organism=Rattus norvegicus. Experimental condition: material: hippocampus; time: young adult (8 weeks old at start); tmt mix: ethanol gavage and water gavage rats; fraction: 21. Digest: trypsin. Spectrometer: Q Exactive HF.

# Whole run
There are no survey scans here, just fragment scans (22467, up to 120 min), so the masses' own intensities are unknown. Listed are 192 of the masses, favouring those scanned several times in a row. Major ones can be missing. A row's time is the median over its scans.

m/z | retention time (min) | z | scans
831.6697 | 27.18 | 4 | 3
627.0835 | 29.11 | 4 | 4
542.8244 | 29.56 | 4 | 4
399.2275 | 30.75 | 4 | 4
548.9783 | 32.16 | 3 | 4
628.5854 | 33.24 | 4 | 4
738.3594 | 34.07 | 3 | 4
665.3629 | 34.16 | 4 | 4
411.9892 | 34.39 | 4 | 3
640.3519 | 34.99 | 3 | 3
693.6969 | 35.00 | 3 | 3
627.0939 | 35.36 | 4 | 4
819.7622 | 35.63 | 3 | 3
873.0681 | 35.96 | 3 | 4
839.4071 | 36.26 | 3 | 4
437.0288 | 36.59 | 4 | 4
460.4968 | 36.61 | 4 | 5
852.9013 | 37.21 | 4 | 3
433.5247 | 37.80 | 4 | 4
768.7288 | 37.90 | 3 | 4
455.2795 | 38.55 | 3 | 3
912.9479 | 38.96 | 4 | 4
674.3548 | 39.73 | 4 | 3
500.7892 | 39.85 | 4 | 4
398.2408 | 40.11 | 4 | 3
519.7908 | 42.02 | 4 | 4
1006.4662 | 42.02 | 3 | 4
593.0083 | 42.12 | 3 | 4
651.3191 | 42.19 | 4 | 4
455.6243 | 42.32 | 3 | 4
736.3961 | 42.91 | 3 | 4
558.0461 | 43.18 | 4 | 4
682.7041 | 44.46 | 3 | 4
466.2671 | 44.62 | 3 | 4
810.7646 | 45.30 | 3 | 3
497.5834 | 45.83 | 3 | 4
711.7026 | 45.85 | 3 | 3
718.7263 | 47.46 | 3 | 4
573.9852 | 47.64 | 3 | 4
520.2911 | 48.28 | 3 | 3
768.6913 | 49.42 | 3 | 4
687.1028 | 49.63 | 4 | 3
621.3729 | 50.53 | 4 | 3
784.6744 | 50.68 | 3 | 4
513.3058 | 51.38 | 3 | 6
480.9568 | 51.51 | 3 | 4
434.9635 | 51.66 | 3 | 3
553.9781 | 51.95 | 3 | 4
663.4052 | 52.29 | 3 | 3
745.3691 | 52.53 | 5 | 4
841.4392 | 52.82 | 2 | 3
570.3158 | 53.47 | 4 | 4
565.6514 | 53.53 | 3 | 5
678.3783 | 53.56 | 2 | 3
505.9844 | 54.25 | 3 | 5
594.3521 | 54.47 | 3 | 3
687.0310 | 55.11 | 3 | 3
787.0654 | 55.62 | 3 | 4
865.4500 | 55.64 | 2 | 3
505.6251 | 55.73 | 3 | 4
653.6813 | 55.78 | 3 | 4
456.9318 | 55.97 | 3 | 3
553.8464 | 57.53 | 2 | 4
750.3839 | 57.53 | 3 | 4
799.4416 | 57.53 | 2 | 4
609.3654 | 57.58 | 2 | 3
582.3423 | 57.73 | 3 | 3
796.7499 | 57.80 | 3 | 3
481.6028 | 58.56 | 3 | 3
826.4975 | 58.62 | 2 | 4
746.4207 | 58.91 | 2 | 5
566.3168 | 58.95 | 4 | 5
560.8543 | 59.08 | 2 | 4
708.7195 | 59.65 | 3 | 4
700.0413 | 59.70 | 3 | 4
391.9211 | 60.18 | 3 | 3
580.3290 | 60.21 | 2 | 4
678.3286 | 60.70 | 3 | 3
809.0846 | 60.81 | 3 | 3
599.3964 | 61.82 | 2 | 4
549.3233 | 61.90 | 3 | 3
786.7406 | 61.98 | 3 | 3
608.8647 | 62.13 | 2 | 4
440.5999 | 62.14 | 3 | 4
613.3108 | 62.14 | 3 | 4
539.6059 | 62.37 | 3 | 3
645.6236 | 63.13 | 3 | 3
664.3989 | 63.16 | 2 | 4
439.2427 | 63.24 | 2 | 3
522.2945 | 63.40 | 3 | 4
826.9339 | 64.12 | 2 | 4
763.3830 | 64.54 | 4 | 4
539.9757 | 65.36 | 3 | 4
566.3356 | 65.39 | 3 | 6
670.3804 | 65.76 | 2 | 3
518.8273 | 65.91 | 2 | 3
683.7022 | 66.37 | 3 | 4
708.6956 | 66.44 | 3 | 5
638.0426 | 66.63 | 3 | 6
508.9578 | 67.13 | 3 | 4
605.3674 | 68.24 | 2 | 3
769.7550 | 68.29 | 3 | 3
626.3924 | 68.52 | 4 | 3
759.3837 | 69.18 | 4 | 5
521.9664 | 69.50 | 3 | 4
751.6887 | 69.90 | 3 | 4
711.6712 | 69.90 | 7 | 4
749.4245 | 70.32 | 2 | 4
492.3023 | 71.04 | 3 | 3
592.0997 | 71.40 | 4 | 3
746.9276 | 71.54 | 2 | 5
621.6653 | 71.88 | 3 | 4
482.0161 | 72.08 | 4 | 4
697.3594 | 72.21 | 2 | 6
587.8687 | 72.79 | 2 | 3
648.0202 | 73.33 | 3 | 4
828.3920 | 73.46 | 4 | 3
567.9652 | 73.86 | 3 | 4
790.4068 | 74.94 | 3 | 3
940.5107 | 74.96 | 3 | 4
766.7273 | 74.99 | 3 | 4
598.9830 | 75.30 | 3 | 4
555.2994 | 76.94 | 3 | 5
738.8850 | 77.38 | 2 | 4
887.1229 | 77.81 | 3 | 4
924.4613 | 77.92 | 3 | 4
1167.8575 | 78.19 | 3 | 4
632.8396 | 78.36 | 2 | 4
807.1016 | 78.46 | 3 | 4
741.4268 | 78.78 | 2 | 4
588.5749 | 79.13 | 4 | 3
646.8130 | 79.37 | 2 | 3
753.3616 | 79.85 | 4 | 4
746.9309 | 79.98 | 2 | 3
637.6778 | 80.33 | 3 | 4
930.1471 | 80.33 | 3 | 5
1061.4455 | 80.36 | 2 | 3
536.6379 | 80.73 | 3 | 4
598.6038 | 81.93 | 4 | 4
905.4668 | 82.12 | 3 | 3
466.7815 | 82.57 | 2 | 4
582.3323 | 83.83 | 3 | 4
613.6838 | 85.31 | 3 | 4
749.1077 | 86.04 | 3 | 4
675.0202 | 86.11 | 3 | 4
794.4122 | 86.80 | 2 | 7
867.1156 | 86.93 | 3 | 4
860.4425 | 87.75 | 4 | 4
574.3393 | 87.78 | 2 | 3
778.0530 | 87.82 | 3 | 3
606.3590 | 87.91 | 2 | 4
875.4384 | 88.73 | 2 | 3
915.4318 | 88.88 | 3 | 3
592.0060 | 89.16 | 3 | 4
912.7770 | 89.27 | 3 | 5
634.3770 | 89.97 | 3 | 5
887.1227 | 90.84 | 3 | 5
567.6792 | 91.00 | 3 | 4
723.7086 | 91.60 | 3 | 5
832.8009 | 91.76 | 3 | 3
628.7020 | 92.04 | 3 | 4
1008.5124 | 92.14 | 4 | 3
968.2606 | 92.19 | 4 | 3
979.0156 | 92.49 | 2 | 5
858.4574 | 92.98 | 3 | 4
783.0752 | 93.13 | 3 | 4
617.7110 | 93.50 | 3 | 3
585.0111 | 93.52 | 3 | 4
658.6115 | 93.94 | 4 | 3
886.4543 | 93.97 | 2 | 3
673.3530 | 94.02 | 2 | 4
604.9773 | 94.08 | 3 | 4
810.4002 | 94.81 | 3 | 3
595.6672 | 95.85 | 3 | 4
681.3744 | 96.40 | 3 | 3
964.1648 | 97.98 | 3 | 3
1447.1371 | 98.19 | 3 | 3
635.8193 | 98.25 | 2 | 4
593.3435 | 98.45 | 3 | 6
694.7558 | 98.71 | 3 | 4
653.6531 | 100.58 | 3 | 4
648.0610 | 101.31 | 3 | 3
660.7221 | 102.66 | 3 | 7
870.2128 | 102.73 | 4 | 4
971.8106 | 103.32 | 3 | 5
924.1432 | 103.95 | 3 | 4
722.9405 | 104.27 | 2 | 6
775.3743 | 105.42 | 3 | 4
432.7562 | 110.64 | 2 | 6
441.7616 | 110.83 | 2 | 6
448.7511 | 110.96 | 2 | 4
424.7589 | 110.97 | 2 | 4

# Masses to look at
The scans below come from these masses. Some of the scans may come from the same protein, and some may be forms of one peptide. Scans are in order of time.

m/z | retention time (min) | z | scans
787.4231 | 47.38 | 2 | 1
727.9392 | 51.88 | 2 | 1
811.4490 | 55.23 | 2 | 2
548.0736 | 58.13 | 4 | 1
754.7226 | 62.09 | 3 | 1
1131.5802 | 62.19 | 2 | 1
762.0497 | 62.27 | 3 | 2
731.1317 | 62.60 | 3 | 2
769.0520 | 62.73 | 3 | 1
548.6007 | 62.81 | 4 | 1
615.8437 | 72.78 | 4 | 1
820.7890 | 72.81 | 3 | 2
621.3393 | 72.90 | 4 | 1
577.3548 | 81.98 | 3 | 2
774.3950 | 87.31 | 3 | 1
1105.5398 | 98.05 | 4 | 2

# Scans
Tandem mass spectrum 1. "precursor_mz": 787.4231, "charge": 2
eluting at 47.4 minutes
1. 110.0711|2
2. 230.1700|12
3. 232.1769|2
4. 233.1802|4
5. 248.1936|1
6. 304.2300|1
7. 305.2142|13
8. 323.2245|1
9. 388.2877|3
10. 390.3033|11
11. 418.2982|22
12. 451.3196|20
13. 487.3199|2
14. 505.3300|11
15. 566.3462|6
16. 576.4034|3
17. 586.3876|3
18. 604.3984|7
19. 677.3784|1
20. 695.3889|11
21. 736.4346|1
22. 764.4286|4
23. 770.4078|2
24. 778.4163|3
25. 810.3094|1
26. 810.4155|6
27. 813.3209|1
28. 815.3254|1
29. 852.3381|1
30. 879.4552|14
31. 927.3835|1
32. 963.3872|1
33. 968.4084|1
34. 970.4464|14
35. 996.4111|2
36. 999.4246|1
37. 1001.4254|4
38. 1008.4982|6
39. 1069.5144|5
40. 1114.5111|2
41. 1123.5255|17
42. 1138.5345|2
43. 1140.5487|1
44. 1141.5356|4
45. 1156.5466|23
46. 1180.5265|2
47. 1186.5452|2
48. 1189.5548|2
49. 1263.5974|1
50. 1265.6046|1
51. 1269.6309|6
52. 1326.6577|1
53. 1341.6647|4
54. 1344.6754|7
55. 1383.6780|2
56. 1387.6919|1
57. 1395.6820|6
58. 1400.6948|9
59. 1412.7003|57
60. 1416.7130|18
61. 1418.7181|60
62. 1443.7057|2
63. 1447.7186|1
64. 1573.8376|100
Fragment annotation: p 1573.8376, y7 1156.5466, b1 418.2982, y1 451.3196, b7 1123.5255, b5 879.4552, y5 970.4464, intact tag 305.2142, y3 695.3889, a1 390.3033, b2 505.3300, b3 604.3984, y4 810.4155, y2 566.3462, b6 1008.4982, y6 1069.5144, b4 764.4286, a3 576.4034, p-H2O++ 778.4163, b3-H2O 586.3876, y7-H2O 1138.5345, b2-H2O 487.3199, y3-H2O 677.3784, a4 736.4346
Putative peptide: (tmtpro)-ISVC(cam)DEDK(tmtpro)
ID confidence: 99%

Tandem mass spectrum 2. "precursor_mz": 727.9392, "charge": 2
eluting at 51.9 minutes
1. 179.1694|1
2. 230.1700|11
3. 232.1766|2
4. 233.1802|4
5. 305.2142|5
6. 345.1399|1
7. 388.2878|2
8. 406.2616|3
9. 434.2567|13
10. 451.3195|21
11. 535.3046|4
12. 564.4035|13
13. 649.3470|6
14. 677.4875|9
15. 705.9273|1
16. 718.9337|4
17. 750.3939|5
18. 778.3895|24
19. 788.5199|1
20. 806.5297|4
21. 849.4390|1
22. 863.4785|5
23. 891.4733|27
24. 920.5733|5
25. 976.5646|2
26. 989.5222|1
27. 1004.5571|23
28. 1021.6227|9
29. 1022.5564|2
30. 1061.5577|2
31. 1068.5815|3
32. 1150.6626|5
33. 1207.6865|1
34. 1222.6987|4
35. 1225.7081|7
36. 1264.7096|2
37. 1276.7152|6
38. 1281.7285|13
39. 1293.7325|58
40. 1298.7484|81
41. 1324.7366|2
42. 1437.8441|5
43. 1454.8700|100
Fragment annotation: p 1454.8700, b5 891.4733, b4 778.3895, b6 1004.5571, y1 451.3195, b1 434.2567, y2 564.4035, y3 677.4875, y6 1021.6227, b3 649.3470, intact tag 305.2142, a4 750.3939, a5 863.4785, y5 920.5733, y4 806.5297, b2 535.3046, p-H2O++ 718.9337, a1 406.2616, a6 976.5646, internal-TNE 345.1399, y4-H2O 788.5199
Putative peptide: (tmtpro)-ETNELLK(tmtpro)
ID confidence: 99%

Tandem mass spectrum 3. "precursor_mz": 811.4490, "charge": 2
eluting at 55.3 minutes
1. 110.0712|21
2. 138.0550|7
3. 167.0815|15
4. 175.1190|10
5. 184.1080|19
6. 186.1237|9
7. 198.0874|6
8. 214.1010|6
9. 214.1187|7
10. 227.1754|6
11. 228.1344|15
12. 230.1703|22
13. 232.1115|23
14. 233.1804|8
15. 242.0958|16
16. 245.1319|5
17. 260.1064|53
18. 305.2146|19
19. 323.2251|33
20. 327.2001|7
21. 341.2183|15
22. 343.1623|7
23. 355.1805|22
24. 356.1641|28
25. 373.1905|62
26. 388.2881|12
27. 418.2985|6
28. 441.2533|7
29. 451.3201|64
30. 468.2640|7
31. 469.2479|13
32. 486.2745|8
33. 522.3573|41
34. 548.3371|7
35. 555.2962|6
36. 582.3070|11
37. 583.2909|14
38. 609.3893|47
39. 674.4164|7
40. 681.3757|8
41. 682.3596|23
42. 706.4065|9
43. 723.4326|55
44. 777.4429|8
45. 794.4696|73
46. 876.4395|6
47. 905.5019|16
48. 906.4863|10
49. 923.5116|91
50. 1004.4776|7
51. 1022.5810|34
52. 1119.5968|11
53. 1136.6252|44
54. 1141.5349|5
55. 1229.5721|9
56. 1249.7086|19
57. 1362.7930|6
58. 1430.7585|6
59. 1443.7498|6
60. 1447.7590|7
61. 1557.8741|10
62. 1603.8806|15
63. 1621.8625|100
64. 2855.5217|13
Fragment annotation: y6 923.5116, y5 794.4696, y1 451.3201, b3 373.1905, y4 723.4326, b2 260.1064, y3 609.3893, y8 1136.6252, y2 522.3573, y7 1022.5810, b3-NH3 356.1641, b6-NH3 682.3596, a2 232.1115, b3-H2O 355.1805, y9 1249.7086, intact tag 305.2146, b2-H2O 242.0958, y6-H2O 905.5019, internal-LN 228.1344, internal-LLN 341.2183, b5-NH3 583.2909, b4-NH3 469.2479, y8-NH3 1119.5968, b5-H2O 582.3070, y6-NH3 906.4863, internal-NV-CO 186.1237, y4-NH3 706.4065, y5-NH3 777.4429, b6-H2O 681.3757, b4 486.2745, internal-NV 214.1187, internal-LNV 327.2001, b4-H2O 468.2640, internal-NVE 343.1623, internal-LL 227.1754, y10 1362.7930, internal-ML 245.1319
Putative peptide: QMLLNVEANSAK(tmtpro)
ID confidence: 99%

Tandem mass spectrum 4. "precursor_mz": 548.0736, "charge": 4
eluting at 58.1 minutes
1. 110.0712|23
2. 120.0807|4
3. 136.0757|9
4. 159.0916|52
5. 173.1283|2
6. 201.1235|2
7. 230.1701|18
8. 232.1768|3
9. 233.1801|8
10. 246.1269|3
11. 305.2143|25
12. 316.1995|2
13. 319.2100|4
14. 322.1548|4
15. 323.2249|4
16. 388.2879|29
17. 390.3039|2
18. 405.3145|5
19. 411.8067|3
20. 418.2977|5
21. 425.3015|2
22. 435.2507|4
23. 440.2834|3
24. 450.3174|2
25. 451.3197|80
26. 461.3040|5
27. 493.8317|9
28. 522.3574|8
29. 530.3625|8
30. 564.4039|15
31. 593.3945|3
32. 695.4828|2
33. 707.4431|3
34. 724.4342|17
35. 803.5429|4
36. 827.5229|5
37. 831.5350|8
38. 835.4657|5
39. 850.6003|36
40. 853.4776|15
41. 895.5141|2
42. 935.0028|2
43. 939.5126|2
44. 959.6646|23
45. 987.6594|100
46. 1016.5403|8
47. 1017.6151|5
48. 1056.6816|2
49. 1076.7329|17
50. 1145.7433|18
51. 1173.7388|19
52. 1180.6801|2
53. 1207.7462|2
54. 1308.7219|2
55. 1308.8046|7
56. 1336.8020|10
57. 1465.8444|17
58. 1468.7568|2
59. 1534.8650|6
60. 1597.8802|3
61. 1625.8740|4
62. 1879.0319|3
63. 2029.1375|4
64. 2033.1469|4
Fragment annotation: b3 987.6594, y1 451.3197, Imm-W 159.0916, b2 850.6003, intact tag 305.2143, a3 959.6646, Imm-H 110.0712, b4 1173.7388, a4 1145.7433, y3 724.4342, b6 1465.8444, y2 564.4039, y4 853.4776, b5 1336.8020, Imm-Y 136.0757, y5 1016.5403, a5 1308.8046, b1 418.2977, y4-H2O 835.4657, b7 1625.8740, a7 1597.8802, a1 390.3039
Putative peptide: (tmtpro)-LK(tmtpro)HWYEC(cam)LK(tmtpro)
ID confidence: 99%

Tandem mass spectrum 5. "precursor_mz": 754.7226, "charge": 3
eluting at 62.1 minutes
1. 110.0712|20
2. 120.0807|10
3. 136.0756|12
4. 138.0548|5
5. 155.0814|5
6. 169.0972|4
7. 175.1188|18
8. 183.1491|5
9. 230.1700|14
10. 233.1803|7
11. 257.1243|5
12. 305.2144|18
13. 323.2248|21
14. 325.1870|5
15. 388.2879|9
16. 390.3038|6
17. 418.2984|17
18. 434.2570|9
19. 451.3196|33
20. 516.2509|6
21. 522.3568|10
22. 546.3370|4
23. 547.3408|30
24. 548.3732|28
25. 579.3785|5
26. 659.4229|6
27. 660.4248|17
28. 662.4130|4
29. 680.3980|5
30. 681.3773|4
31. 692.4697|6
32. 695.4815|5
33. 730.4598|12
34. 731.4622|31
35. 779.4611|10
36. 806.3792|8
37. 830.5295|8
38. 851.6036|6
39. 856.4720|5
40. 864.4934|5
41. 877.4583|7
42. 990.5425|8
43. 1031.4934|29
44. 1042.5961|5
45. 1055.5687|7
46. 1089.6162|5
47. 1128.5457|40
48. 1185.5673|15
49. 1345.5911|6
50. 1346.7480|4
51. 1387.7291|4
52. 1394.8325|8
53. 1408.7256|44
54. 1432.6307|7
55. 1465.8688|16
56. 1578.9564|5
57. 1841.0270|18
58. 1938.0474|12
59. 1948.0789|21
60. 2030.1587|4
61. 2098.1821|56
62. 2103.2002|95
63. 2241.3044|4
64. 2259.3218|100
Fragment annotation: y9 1128.5457, b4 731.4622, b2 547.3408, y8 1031.4934, y1 175.1188, intact tag 305.2144, b3 660.4248, y10 1185.5673, b1 434.2570, y6 806.3792, b5 830.5295, y12 1432.6307, y8++ 516.2509, y11 1345.5911
Putative peptide: (tmtpro)-EIIAVSC(cam)GPPQC(cam)QETIR
ID confidence: 99%

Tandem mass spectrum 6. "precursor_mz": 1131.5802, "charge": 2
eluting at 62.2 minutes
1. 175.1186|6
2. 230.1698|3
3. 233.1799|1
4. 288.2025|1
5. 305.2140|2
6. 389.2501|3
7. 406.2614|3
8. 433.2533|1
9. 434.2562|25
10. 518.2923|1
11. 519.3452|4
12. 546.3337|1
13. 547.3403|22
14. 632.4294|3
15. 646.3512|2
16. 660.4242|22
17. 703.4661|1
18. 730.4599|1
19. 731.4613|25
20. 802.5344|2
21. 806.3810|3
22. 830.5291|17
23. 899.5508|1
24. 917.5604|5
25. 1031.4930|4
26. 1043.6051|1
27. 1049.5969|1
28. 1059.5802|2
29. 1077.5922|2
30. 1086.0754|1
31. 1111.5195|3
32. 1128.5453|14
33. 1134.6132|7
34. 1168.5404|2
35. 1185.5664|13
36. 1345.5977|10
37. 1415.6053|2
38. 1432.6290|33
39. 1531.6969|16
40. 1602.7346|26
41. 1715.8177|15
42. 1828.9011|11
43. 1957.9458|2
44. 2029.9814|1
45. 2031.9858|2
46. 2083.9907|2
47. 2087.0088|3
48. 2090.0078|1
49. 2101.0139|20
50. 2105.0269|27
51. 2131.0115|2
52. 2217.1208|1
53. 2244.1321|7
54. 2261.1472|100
The same neutral mass as scan 5, in a different charge state and at about the same time. The peaks in common include scan 5's b5, y1, y6, y8, y9, y10, y11 and y12.
Fragment annotation: y12 1432.6290, y14 1602.7346, b4 731.4613, b1 434.2562, b2 547.3403, b3 660.4242, b5 830.5291, y13 1531.6969, y15 1715.8177, y9 1128.5453, y10 1185.5664, y16 1828.9011, y11 1345.5977, b8 1134.6132, y1 175.1186, b6 917.5604, a2 519.3452, y8 1031.4930, y3 389.2501, y9-NH3 1111.5195, y6 806.3810, a3 632.4294, a1 406.2614, b7-H2O 1059.5802, b7 1077.5922, intact tag 305.2140, y5 646.3512, a5 802.5344, y10-NH3 1168.5404, b15-NH3 1957.9458, y12-NH3 1415.6053, a4 703.4661, y4 518.2923, b6-H2O 899.5508, a7 1049.5969, y2 288.2025
Putative peptide: (tmtpro)-EIIAVSC(cam)GPPQC(cam)QETIR
ID confidence: 99%

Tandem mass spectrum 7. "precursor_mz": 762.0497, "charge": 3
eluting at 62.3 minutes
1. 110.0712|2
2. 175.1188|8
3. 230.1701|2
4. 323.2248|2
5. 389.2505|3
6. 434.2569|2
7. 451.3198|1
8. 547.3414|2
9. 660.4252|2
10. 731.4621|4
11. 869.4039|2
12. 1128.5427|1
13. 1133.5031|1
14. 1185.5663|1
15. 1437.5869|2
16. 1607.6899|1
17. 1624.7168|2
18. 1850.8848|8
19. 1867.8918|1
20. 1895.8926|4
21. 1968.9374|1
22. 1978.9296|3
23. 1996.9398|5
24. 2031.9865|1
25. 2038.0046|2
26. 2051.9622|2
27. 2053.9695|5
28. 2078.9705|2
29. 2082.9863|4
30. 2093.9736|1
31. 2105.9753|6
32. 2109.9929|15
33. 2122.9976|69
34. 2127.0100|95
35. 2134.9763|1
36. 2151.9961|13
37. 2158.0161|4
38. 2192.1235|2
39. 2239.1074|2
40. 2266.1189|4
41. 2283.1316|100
Fragment annotation: no assignments
Putative peptide: no peptide assigned

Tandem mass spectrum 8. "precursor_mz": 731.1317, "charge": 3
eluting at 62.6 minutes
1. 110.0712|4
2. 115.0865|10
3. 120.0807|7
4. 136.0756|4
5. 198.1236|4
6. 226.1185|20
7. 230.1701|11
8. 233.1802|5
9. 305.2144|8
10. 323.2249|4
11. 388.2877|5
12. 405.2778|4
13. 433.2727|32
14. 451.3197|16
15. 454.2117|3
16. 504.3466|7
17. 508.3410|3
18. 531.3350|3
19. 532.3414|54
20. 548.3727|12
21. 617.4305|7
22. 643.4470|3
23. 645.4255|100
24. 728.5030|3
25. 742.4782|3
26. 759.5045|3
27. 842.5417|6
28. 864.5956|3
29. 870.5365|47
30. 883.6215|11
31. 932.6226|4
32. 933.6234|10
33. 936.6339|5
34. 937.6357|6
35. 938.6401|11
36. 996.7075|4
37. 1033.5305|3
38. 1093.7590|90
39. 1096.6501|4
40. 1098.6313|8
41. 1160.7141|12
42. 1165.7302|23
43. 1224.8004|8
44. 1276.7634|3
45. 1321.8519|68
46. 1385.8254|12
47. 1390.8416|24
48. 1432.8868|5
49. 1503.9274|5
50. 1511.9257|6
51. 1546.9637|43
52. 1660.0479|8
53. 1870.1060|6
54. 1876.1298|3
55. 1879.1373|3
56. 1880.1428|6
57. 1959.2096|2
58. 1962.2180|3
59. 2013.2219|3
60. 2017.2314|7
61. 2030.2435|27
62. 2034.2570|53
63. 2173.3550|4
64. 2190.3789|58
Fragment annotation: b3 645.4255, y4 1093.7590, y6 1321.8519, b2 532.3414, b5 870.5365, y8 1546.9637, b1 433.2727, internal-PQ 226.1185, y1 451.3197, y2 883.6215, b7 1098.6313, intact tag 305.2144, y9 1660.0479, y5 1224.8004, a3 617.4305, a2 504.3466, a5 842.5417, y7-NH3 1432.8868, internal-PQ-CO 198.1236, a1 405.2778, y3 996.7075, internal-PQPM 454.2117, internal-PIK(tmtpro) 643.4470, b4 742.4782
Putative peptide: (tmtpro)-QVLPQPMPIK(tmtpro)K(tmtpro)
ID confidence: 99%

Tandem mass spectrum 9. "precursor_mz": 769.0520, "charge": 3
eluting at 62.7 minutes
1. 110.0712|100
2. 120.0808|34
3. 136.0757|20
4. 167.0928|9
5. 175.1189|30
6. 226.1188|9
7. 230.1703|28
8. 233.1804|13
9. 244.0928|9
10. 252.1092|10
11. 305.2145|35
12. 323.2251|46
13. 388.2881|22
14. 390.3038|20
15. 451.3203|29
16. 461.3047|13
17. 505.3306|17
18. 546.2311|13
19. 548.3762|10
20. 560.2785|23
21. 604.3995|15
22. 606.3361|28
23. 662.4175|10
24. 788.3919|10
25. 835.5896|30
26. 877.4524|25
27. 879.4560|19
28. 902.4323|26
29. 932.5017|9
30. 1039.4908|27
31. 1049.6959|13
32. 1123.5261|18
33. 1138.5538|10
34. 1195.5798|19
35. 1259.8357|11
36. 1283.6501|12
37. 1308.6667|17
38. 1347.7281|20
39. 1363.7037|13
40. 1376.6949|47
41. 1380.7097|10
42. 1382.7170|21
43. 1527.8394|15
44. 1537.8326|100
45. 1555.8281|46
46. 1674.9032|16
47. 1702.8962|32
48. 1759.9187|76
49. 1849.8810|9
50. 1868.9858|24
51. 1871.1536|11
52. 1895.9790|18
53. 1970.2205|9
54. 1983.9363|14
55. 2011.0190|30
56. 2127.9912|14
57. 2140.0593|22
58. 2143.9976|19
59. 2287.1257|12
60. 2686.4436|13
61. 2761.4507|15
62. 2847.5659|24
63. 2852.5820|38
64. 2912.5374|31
Relative to scan 1, this peptide measures about 731.30 Da heavier. Shared peaks include that scan's b2, b3, b5 and b7.
Fragment annotation: Imm-H 110.0712, b10 1759.9187, b8 1555.8281, intact tag 305.2145, Imm-F 120.0808, b9 1702.8962, b12 2011.0190, b13 2140.0593, a1 390.3038, b5 879.4560, b7 1123.5261, b2 505.3306, a9 1674.9032, b3 604.3995, a8 1527.8394, y4 546.2311
Putative peptide: (tmtpro)-ISVC(cam)DEDK(tmtpro)FGHNEF
ID confidence: 99%

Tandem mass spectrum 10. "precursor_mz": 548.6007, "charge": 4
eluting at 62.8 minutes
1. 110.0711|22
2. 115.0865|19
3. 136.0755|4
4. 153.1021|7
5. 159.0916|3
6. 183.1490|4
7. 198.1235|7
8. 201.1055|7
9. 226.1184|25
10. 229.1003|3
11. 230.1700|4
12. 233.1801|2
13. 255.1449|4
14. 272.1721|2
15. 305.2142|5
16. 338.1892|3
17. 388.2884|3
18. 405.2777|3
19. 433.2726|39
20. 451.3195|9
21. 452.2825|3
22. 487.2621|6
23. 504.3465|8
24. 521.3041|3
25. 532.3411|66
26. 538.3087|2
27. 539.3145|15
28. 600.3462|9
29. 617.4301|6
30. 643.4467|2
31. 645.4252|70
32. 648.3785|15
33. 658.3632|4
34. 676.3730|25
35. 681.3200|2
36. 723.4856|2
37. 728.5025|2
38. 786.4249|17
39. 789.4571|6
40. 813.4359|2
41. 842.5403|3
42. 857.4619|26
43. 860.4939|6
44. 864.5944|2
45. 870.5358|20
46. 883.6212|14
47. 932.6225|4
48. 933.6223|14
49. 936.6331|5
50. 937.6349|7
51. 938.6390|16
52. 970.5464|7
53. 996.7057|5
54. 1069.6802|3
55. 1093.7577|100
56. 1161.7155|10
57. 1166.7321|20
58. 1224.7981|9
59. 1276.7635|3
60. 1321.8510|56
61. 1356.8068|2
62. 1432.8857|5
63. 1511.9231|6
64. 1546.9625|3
Same neutral mass as scan 8, in a different charge state and at about the same time. Shared peaks include that scan's b5, y1, y2, y3, y4, y5, y6 and y8.
Fragment annotation: y4 1093.7577, b3 645.4252, b2 532.3411, y6 1321.8510, b1 433.2726, internal-PQ 226.1184, b5 870.5358, y2 883.6212, y1 451.3195, y5 1224.7981, a2 504.3465, internal-PQ-CO 198.1235, internal-PM-CO 201.1055, a3 617.4301, y7-NH3 1432.8857, y3 996.7057, intact tag 305.2142, y8 1546.9625, internal-PM 229.1003, a5 842.5403, a1 405.2777, internal-PIK(tmtpro) 643.4467
Putative peptide: (tmtpro)-QVLPQPMPIK(tmtpro)K(tmtpro)
ID confidence: 99%

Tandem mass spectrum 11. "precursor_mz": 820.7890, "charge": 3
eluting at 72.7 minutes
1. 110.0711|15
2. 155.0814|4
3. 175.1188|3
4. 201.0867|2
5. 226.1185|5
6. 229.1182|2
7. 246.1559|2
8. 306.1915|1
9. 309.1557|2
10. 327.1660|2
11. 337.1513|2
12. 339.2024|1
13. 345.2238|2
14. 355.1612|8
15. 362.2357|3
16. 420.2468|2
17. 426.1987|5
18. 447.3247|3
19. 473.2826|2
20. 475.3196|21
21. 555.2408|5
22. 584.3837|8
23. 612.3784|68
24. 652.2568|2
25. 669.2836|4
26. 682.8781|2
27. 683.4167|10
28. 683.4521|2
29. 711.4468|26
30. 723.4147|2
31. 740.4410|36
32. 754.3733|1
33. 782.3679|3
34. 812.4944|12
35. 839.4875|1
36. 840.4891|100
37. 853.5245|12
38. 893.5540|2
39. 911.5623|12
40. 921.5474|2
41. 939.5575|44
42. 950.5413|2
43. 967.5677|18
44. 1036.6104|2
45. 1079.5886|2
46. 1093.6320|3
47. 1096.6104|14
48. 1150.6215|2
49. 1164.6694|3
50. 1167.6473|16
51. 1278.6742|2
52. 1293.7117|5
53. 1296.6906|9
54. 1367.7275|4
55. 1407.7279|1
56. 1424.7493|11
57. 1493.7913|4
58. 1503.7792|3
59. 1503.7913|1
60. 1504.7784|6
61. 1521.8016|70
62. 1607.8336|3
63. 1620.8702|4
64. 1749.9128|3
Fragment annotation: b5 840.4891, y15 1521.8016, b3 612.3784, b6 939.5575, y7 740.4410, b4 711.4468, b2 475.3196, y9 967.5677, y11 1167.6473, Imm-H 110.0711, y10 1096.6104, a6 911.5623, a5 812.4944, y8 853.5245, y14 1424.7493, y6 683.4167, y12 1296.6906, a3 584.3837, internal-PGAE 355.1612, y15-NH3 1504.7784, internal-PGA 226.1185, internal-PGAEAE 555.2408, b10 1293.7117, internal-PGAEA 426.1987, internal-PG 155.0814, y16 1620.8702, y13 1367.7275, b12 1493.7913, b13 1607.8336, b8 1093.6320, y1 175.1188, b1 362.2357, b9 1164.6694, a2 447.3247, y17 1749.9128, y4 473.2826, y3 345.2238, y7-NH3 723.4147, a4 683.4521, y12-H2O 1278.6742, b6-H2O 921.5474, y2 246.1559, y9-NH3 950.5413, b11++ 682.8781, internal-VE 229.1182, y10-NH3 1079.5886, y11-NH3 1150.6215, b7 1036.6104, internal-AE 201.0867, y15-H2O 1503.7913, internal-PLQ 339.2024, y14-NH3 1407.7279
Putative peptide: (tmtpro)-GIHVEVPGAEAENLGPLQVAR
ID confidence: 99%

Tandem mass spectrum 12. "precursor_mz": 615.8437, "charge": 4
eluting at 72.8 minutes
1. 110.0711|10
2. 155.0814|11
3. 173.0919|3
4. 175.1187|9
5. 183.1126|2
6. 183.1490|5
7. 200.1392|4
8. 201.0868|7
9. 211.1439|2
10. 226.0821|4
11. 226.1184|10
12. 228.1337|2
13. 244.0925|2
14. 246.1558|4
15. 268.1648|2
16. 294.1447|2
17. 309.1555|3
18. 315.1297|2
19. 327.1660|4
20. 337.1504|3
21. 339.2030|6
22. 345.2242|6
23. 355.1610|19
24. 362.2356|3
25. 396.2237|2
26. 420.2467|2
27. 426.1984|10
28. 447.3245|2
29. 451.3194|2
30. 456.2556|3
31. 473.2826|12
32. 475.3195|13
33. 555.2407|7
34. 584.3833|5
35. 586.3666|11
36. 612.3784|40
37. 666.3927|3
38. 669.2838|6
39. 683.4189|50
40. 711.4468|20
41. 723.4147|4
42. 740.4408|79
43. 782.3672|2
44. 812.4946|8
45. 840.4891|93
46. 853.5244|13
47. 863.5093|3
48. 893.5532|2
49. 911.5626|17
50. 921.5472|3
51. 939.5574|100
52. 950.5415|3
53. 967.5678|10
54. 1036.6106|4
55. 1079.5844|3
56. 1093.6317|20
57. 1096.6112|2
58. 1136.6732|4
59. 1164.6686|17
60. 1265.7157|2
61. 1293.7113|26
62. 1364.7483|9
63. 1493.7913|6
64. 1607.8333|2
The same neutral mass as scan 11, in a different charge state and at about the same time. Recurring here: that scan's y2, y3, y4, y6, y7, y8, y9 and y10.
Fragment annotation: b6 939.5574, b5 840.4891, y7 740.4408, y6 683.4189, b3 612.3784, b10 1293.7113, b4 711.4468, b8 1093.6317, internal-PGAE 355.1610, b9 1164.6686, a6 911.5626, b2 475.3195, y8 853.5244, y4 473.2826, internal-PG 155.0814, y5 586.3666, y9 967.5678, internal-PGAEA 426.1984, Imm-H 110.0711, internal-PGA 226.1184, b11 1364.7483, y1 175.1187, a5 812.4946, internal-AE 201.0868, internal-PGAEAE 555.2407, y3 345.2242, b12 1493.7913, internal-PLQ 339.2030, a3 584.3833, internal-PL-CO 183.1490, internal-EN-H2O 226.0821, a9 1136.6732, b7 1036.6106, internal-NL-CO 200.1392, y7-NH3 723.4147, y2 246.1558, b6-H2O 921.5472, y6-NH3 666.3927, y9-NH3 950.5415, y10-NH3 1079.5844, internal-AE-CO 173.0919, y4-NH3 456.2556, b1 362.2356, b13 1607.8333, internal-NL 228.1337, internal-GPLQ 396.2237, y10 1096.6112, a2 447.3245, internal-EN 244.0925, internal-PL 211.1439, internal-LGP 268.1648, a10 1265.7157, internal-AEN 315.1297
Putative peptide: (tmtpro)-GIHVEVPGAEAENLGPLQVAR
ID confidence: 99%

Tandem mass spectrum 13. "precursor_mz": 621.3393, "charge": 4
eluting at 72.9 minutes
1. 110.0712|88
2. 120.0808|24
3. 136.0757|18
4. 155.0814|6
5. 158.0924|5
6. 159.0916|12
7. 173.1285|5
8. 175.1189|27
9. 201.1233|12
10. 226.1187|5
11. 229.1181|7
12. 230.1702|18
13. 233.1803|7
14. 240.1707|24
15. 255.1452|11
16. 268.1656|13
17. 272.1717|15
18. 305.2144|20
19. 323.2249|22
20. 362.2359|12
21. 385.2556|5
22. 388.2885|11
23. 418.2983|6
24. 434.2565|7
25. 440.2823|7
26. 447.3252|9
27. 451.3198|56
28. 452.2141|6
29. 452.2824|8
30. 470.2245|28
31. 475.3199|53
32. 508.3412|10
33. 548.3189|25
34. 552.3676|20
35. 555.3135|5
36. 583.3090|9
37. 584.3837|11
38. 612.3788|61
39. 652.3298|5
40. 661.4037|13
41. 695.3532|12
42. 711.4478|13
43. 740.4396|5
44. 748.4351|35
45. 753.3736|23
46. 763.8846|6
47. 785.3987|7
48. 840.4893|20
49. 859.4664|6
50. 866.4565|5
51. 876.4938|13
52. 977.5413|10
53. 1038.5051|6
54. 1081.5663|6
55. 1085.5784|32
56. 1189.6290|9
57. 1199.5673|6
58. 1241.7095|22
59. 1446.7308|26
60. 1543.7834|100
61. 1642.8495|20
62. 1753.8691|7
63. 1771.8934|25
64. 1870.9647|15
Relative to scan 12, this peptide measures about 21.98 Da heavier. Shared peaks include that scan's b1, b2, b3, b4, b5, y1 and y7.
Fragment annotation: y15 1543.7834, Imm-H 110.0712, b3 612.3788, b2 475.3199, y1 175.1189, y14 1446.7308, y17 1771.8934, b5 840.4893, y16 1642.8495, intact tag 305.2144, y18 1870.9647, b4 711.4478, internal-LGP 268.1656, internal-VE-CO 201.1233, y13++ 695.3532, b1 362.2359, a3 584.3837, a2 447.3252, y11 1189.6290, y17-H2O 1753.8691, internal-VE 229.1181, internal-PG 155.0814, y15-NH3++ 763.8846, y1-NH3 158.0924, y7 740.4396, internal-PGA 226.1187
Putative peptide: (tmtpro)-GIHVEVPGAEAENLGPLQVAR plus a sodium ion in place of a proton (+21.982 Da), site not determined
ID confidence: 90%

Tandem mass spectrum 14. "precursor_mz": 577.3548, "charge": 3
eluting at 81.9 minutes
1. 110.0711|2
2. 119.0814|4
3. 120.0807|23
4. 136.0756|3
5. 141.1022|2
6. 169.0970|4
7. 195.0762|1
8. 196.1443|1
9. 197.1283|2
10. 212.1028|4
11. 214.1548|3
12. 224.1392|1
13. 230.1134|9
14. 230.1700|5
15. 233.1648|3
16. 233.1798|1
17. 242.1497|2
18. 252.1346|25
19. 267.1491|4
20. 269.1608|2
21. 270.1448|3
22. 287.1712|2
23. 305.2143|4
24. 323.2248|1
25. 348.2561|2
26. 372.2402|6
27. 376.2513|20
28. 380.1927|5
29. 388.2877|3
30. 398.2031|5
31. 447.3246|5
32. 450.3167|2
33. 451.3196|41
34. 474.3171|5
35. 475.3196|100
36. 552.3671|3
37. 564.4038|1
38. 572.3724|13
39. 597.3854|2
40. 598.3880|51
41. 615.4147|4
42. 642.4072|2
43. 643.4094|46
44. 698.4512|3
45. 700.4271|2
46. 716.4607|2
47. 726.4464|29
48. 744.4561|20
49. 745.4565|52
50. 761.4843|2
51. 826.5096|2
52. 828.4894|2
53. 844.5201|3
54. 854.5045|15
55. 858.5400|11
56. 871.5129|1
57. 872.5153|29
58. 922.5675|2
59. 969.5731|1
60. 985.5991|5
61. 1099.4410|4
Fragment annotation: b2 475.3196, y3 745.4565, y2 598.3880, b4 643.4094, y1 451.3196, b5-H2O 726.4464, b6 872.5153, internal-PAT-H2O 252.1346, Imm-F 120.0807, b5 744.4561, b1 376.2513, b6-H2O 854.5045, b3 572.3724, y4 858.5400, internal-TQ 230.1134, internal-PATQ 398.2031, b7 985.5991, a2 447.3246, intact tag 305.2143, internal-PA 169.0970, a4 615.4147, internal-TQ-H2O 212.1028, internal-PAT 270.1448, a6 844.5201, internal-QI-CO 214.1548, a5 716.4607, internal-PA-CO 141.1022, a1 348.2561, internal-VP 197.1283, internal-QI 242.1497, y5-NH3 969.5731
Putative peptide: (tmtpro)-AVPATQIFFK(tmtpro)
ID confidence: 99%

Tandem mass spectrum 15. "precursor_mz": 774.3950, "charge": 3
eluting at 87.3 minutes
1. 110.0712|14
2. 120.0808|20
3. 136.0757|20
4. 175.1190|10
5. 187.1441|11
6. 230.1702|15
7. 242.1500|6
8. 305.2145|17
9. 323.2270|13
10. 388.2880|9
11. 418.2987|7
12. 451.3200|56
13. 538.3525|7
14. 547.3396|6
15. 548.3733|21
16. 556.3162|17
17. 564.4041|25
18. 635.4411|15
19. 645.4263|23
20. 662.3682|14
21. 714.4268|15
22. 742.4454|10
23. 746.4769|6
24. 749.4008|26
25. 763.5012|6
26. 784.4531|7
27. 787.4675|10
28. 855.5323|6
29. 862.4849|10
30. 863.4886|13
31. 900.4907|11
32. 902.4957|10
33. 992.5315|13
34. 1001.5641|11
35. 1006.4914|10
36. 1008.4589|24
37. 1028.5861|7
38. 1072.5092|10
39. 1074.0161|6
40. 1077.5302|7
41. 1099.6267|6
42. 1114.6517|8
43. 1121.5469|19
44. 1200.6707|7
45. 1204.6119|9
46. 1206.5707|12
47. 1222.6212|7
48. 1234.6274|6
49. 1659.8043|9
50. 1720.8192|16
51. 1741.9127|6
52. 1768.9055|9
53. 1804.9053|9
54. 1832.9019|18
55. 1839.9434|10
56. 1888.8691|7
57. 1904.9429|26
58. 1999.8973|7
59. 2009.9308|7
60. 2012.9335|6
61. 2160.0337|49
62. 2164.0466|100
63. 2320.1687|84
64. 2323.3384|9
Fragment annotation: no assignments
Putative peptide: unassigned

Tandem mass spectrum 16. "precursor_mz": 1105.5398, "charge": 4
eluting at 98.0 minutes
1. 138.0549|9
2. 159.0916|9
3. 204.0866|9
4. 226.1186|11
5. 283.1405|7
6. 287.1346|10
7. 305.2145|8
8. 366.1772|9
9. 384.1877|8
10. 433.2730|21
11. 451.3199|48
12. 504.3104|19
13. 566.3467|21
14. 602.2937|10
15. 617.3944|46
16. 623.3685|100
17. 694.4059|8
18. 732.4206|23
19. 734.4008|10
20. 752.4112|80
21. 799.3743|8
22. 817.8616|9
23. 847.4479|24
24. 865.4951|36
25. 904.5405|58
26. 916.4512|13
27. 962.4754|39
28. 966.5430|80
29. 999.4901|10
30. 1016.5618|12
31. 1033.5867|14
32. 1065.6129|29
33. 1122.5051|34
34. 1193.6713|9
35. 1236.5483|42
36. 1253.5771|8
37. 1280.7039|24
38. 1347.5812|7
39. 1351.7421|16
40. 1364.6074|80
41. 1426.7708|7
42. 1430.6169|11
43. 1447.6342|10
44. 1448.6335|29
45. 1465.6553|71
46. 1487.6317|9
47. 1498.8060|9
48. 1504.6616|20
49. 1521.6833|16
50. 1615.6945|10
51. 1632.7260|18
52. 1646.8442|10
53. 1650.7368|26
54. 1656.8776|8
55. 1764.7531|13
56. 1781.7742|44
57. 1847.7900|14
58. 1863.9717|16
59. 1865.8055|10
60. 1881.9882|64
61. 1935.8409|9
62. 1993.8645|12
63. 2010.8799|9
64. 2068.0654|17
Fragment annotation: y3 623.3685, y6 966.5430, b9 1364.6074, y4 752.4112, b10 1465.6553, y15 1881.9882, y1 451.3199, b3 617.3944, b13 1781.7742, b8 1236.5483, b6 962.4754, y5 865.4951, b7 1122.5051, y7 1065.6129, b10-NH3 1448.6335, b12 1650.7368, y9 1280.7039, b5 847.4479, b4 732.4206, b1 433.2730, y2 566.3467, b11-H2O 1504.6616, b2 504.3104, b12-H2O 1632.7260, y16 2068.0654, y10 1351.7421, y15-H2O 1863.9717, b13-NH3 1764.7531, b16-NH3 1993.8645, internal-PQ 226.1186, b10-H2O 1447.6342, internal-PQGTFA 602.2937, b14-NH3 1865.8055, internal-QTG 287.1346, y4-H2O 734.4008, b15-H2O 1935.8409, Imm-W 159.0916, y11 1498.8060, b16 2010.8799, y8 1193.6713, y13 1656.8776, internal-PQGT 384.1877, intact tag 305.2145, internal-PQG 283.1405, b9-NH3 1347.5812
Putative peptide: (tmtpro)-QAIDDDC(cam)NQTGQMTAGLLDWPQGTFASQVTLEGDK(tmtpro)
ID confidence: 99%

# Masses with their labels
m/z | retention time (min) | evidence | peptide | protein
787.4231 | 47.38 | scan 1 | (tmtpro)-ISVC(cam)DEDK(tmtpro) | Rph3a (or a close relative)
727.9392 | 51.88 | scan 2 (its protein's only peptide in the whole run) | (tmtpro)-ETNELLK(tmtpro) | Stx12 (rests on one peptide)
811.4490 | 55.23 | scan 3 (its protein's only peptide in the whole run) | QMLLNVEANSAK(tmtpro) | Fsd1 (rests on one peptide)
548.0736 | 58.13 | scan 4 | (tmtpro)-LK(tmtpro)HWYEC(cam)LK(tmtpro) | Rph3a
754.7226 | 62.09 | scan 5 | (tmtpro)-EIIAVSC(cam)GPPQC(cam)QETIR | Etfb
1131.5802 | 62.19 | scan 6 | (tmtpro)-EIIAVSC(cam)GPPQC(cam)QETIR | Etfb
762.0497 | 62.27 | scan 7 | unassigned | -
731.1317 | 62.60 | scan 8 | (tmtpro)-QVLPQPMPIK(tmtpro)K(tmtpro) | Rph3a
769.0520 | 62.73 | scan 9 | (tmtpro)-ISVC(cam)DEDK(tmtpro)FGHNEF | Rph3a
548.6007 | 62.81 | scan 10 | (tmtpro)-QVLPQPMPIK(tmtpro)K(tmtpro) | Rph3a
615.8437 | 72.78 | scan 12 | (tmtpro)-GIHVEVPGAEAENLGPLQVAR | Etfb
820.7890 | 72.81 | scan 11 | (tmtpro)-GIHVEVPGAEAENLGPLQVAR | Etfb
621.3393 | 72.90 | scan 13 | (tmtpro)-GIHVEVPGAEAENLGPLQVAR plus a sodium ion in place of a proton (+21.982 Da), site not determined | Etfb
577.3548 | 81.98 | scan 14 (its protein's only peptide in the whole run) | (tmtpro)-AVPATQIFFK(tmtpro) | Unc5a (rests on one peptide)
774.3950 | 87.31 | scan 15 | unassigned | -
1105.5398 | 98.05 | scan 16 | (tmtpro)-QAIDDDC(cam)NQTGQMTAGLLDWPQGTFASQVTLEGDK(tmtpro) | Etfb

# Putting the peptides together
- Scans 1, 4, 8, 9 and 10: 4 peptides of Rabphilin-3A (Rph3a, P47709). These scans cover residues 161-171, 470-483 and 655-663 of its 684 residues. 1 of the peptides could also come from a close relative.
- Scans 5, 6, 11, 12, 13 and 16: 3 peptides of Electron transfer flavoprotein subunit beta (Etfb, Q68FU3). These scans cover residues 60-76, 86-106 and 125-159 of its 255 residues.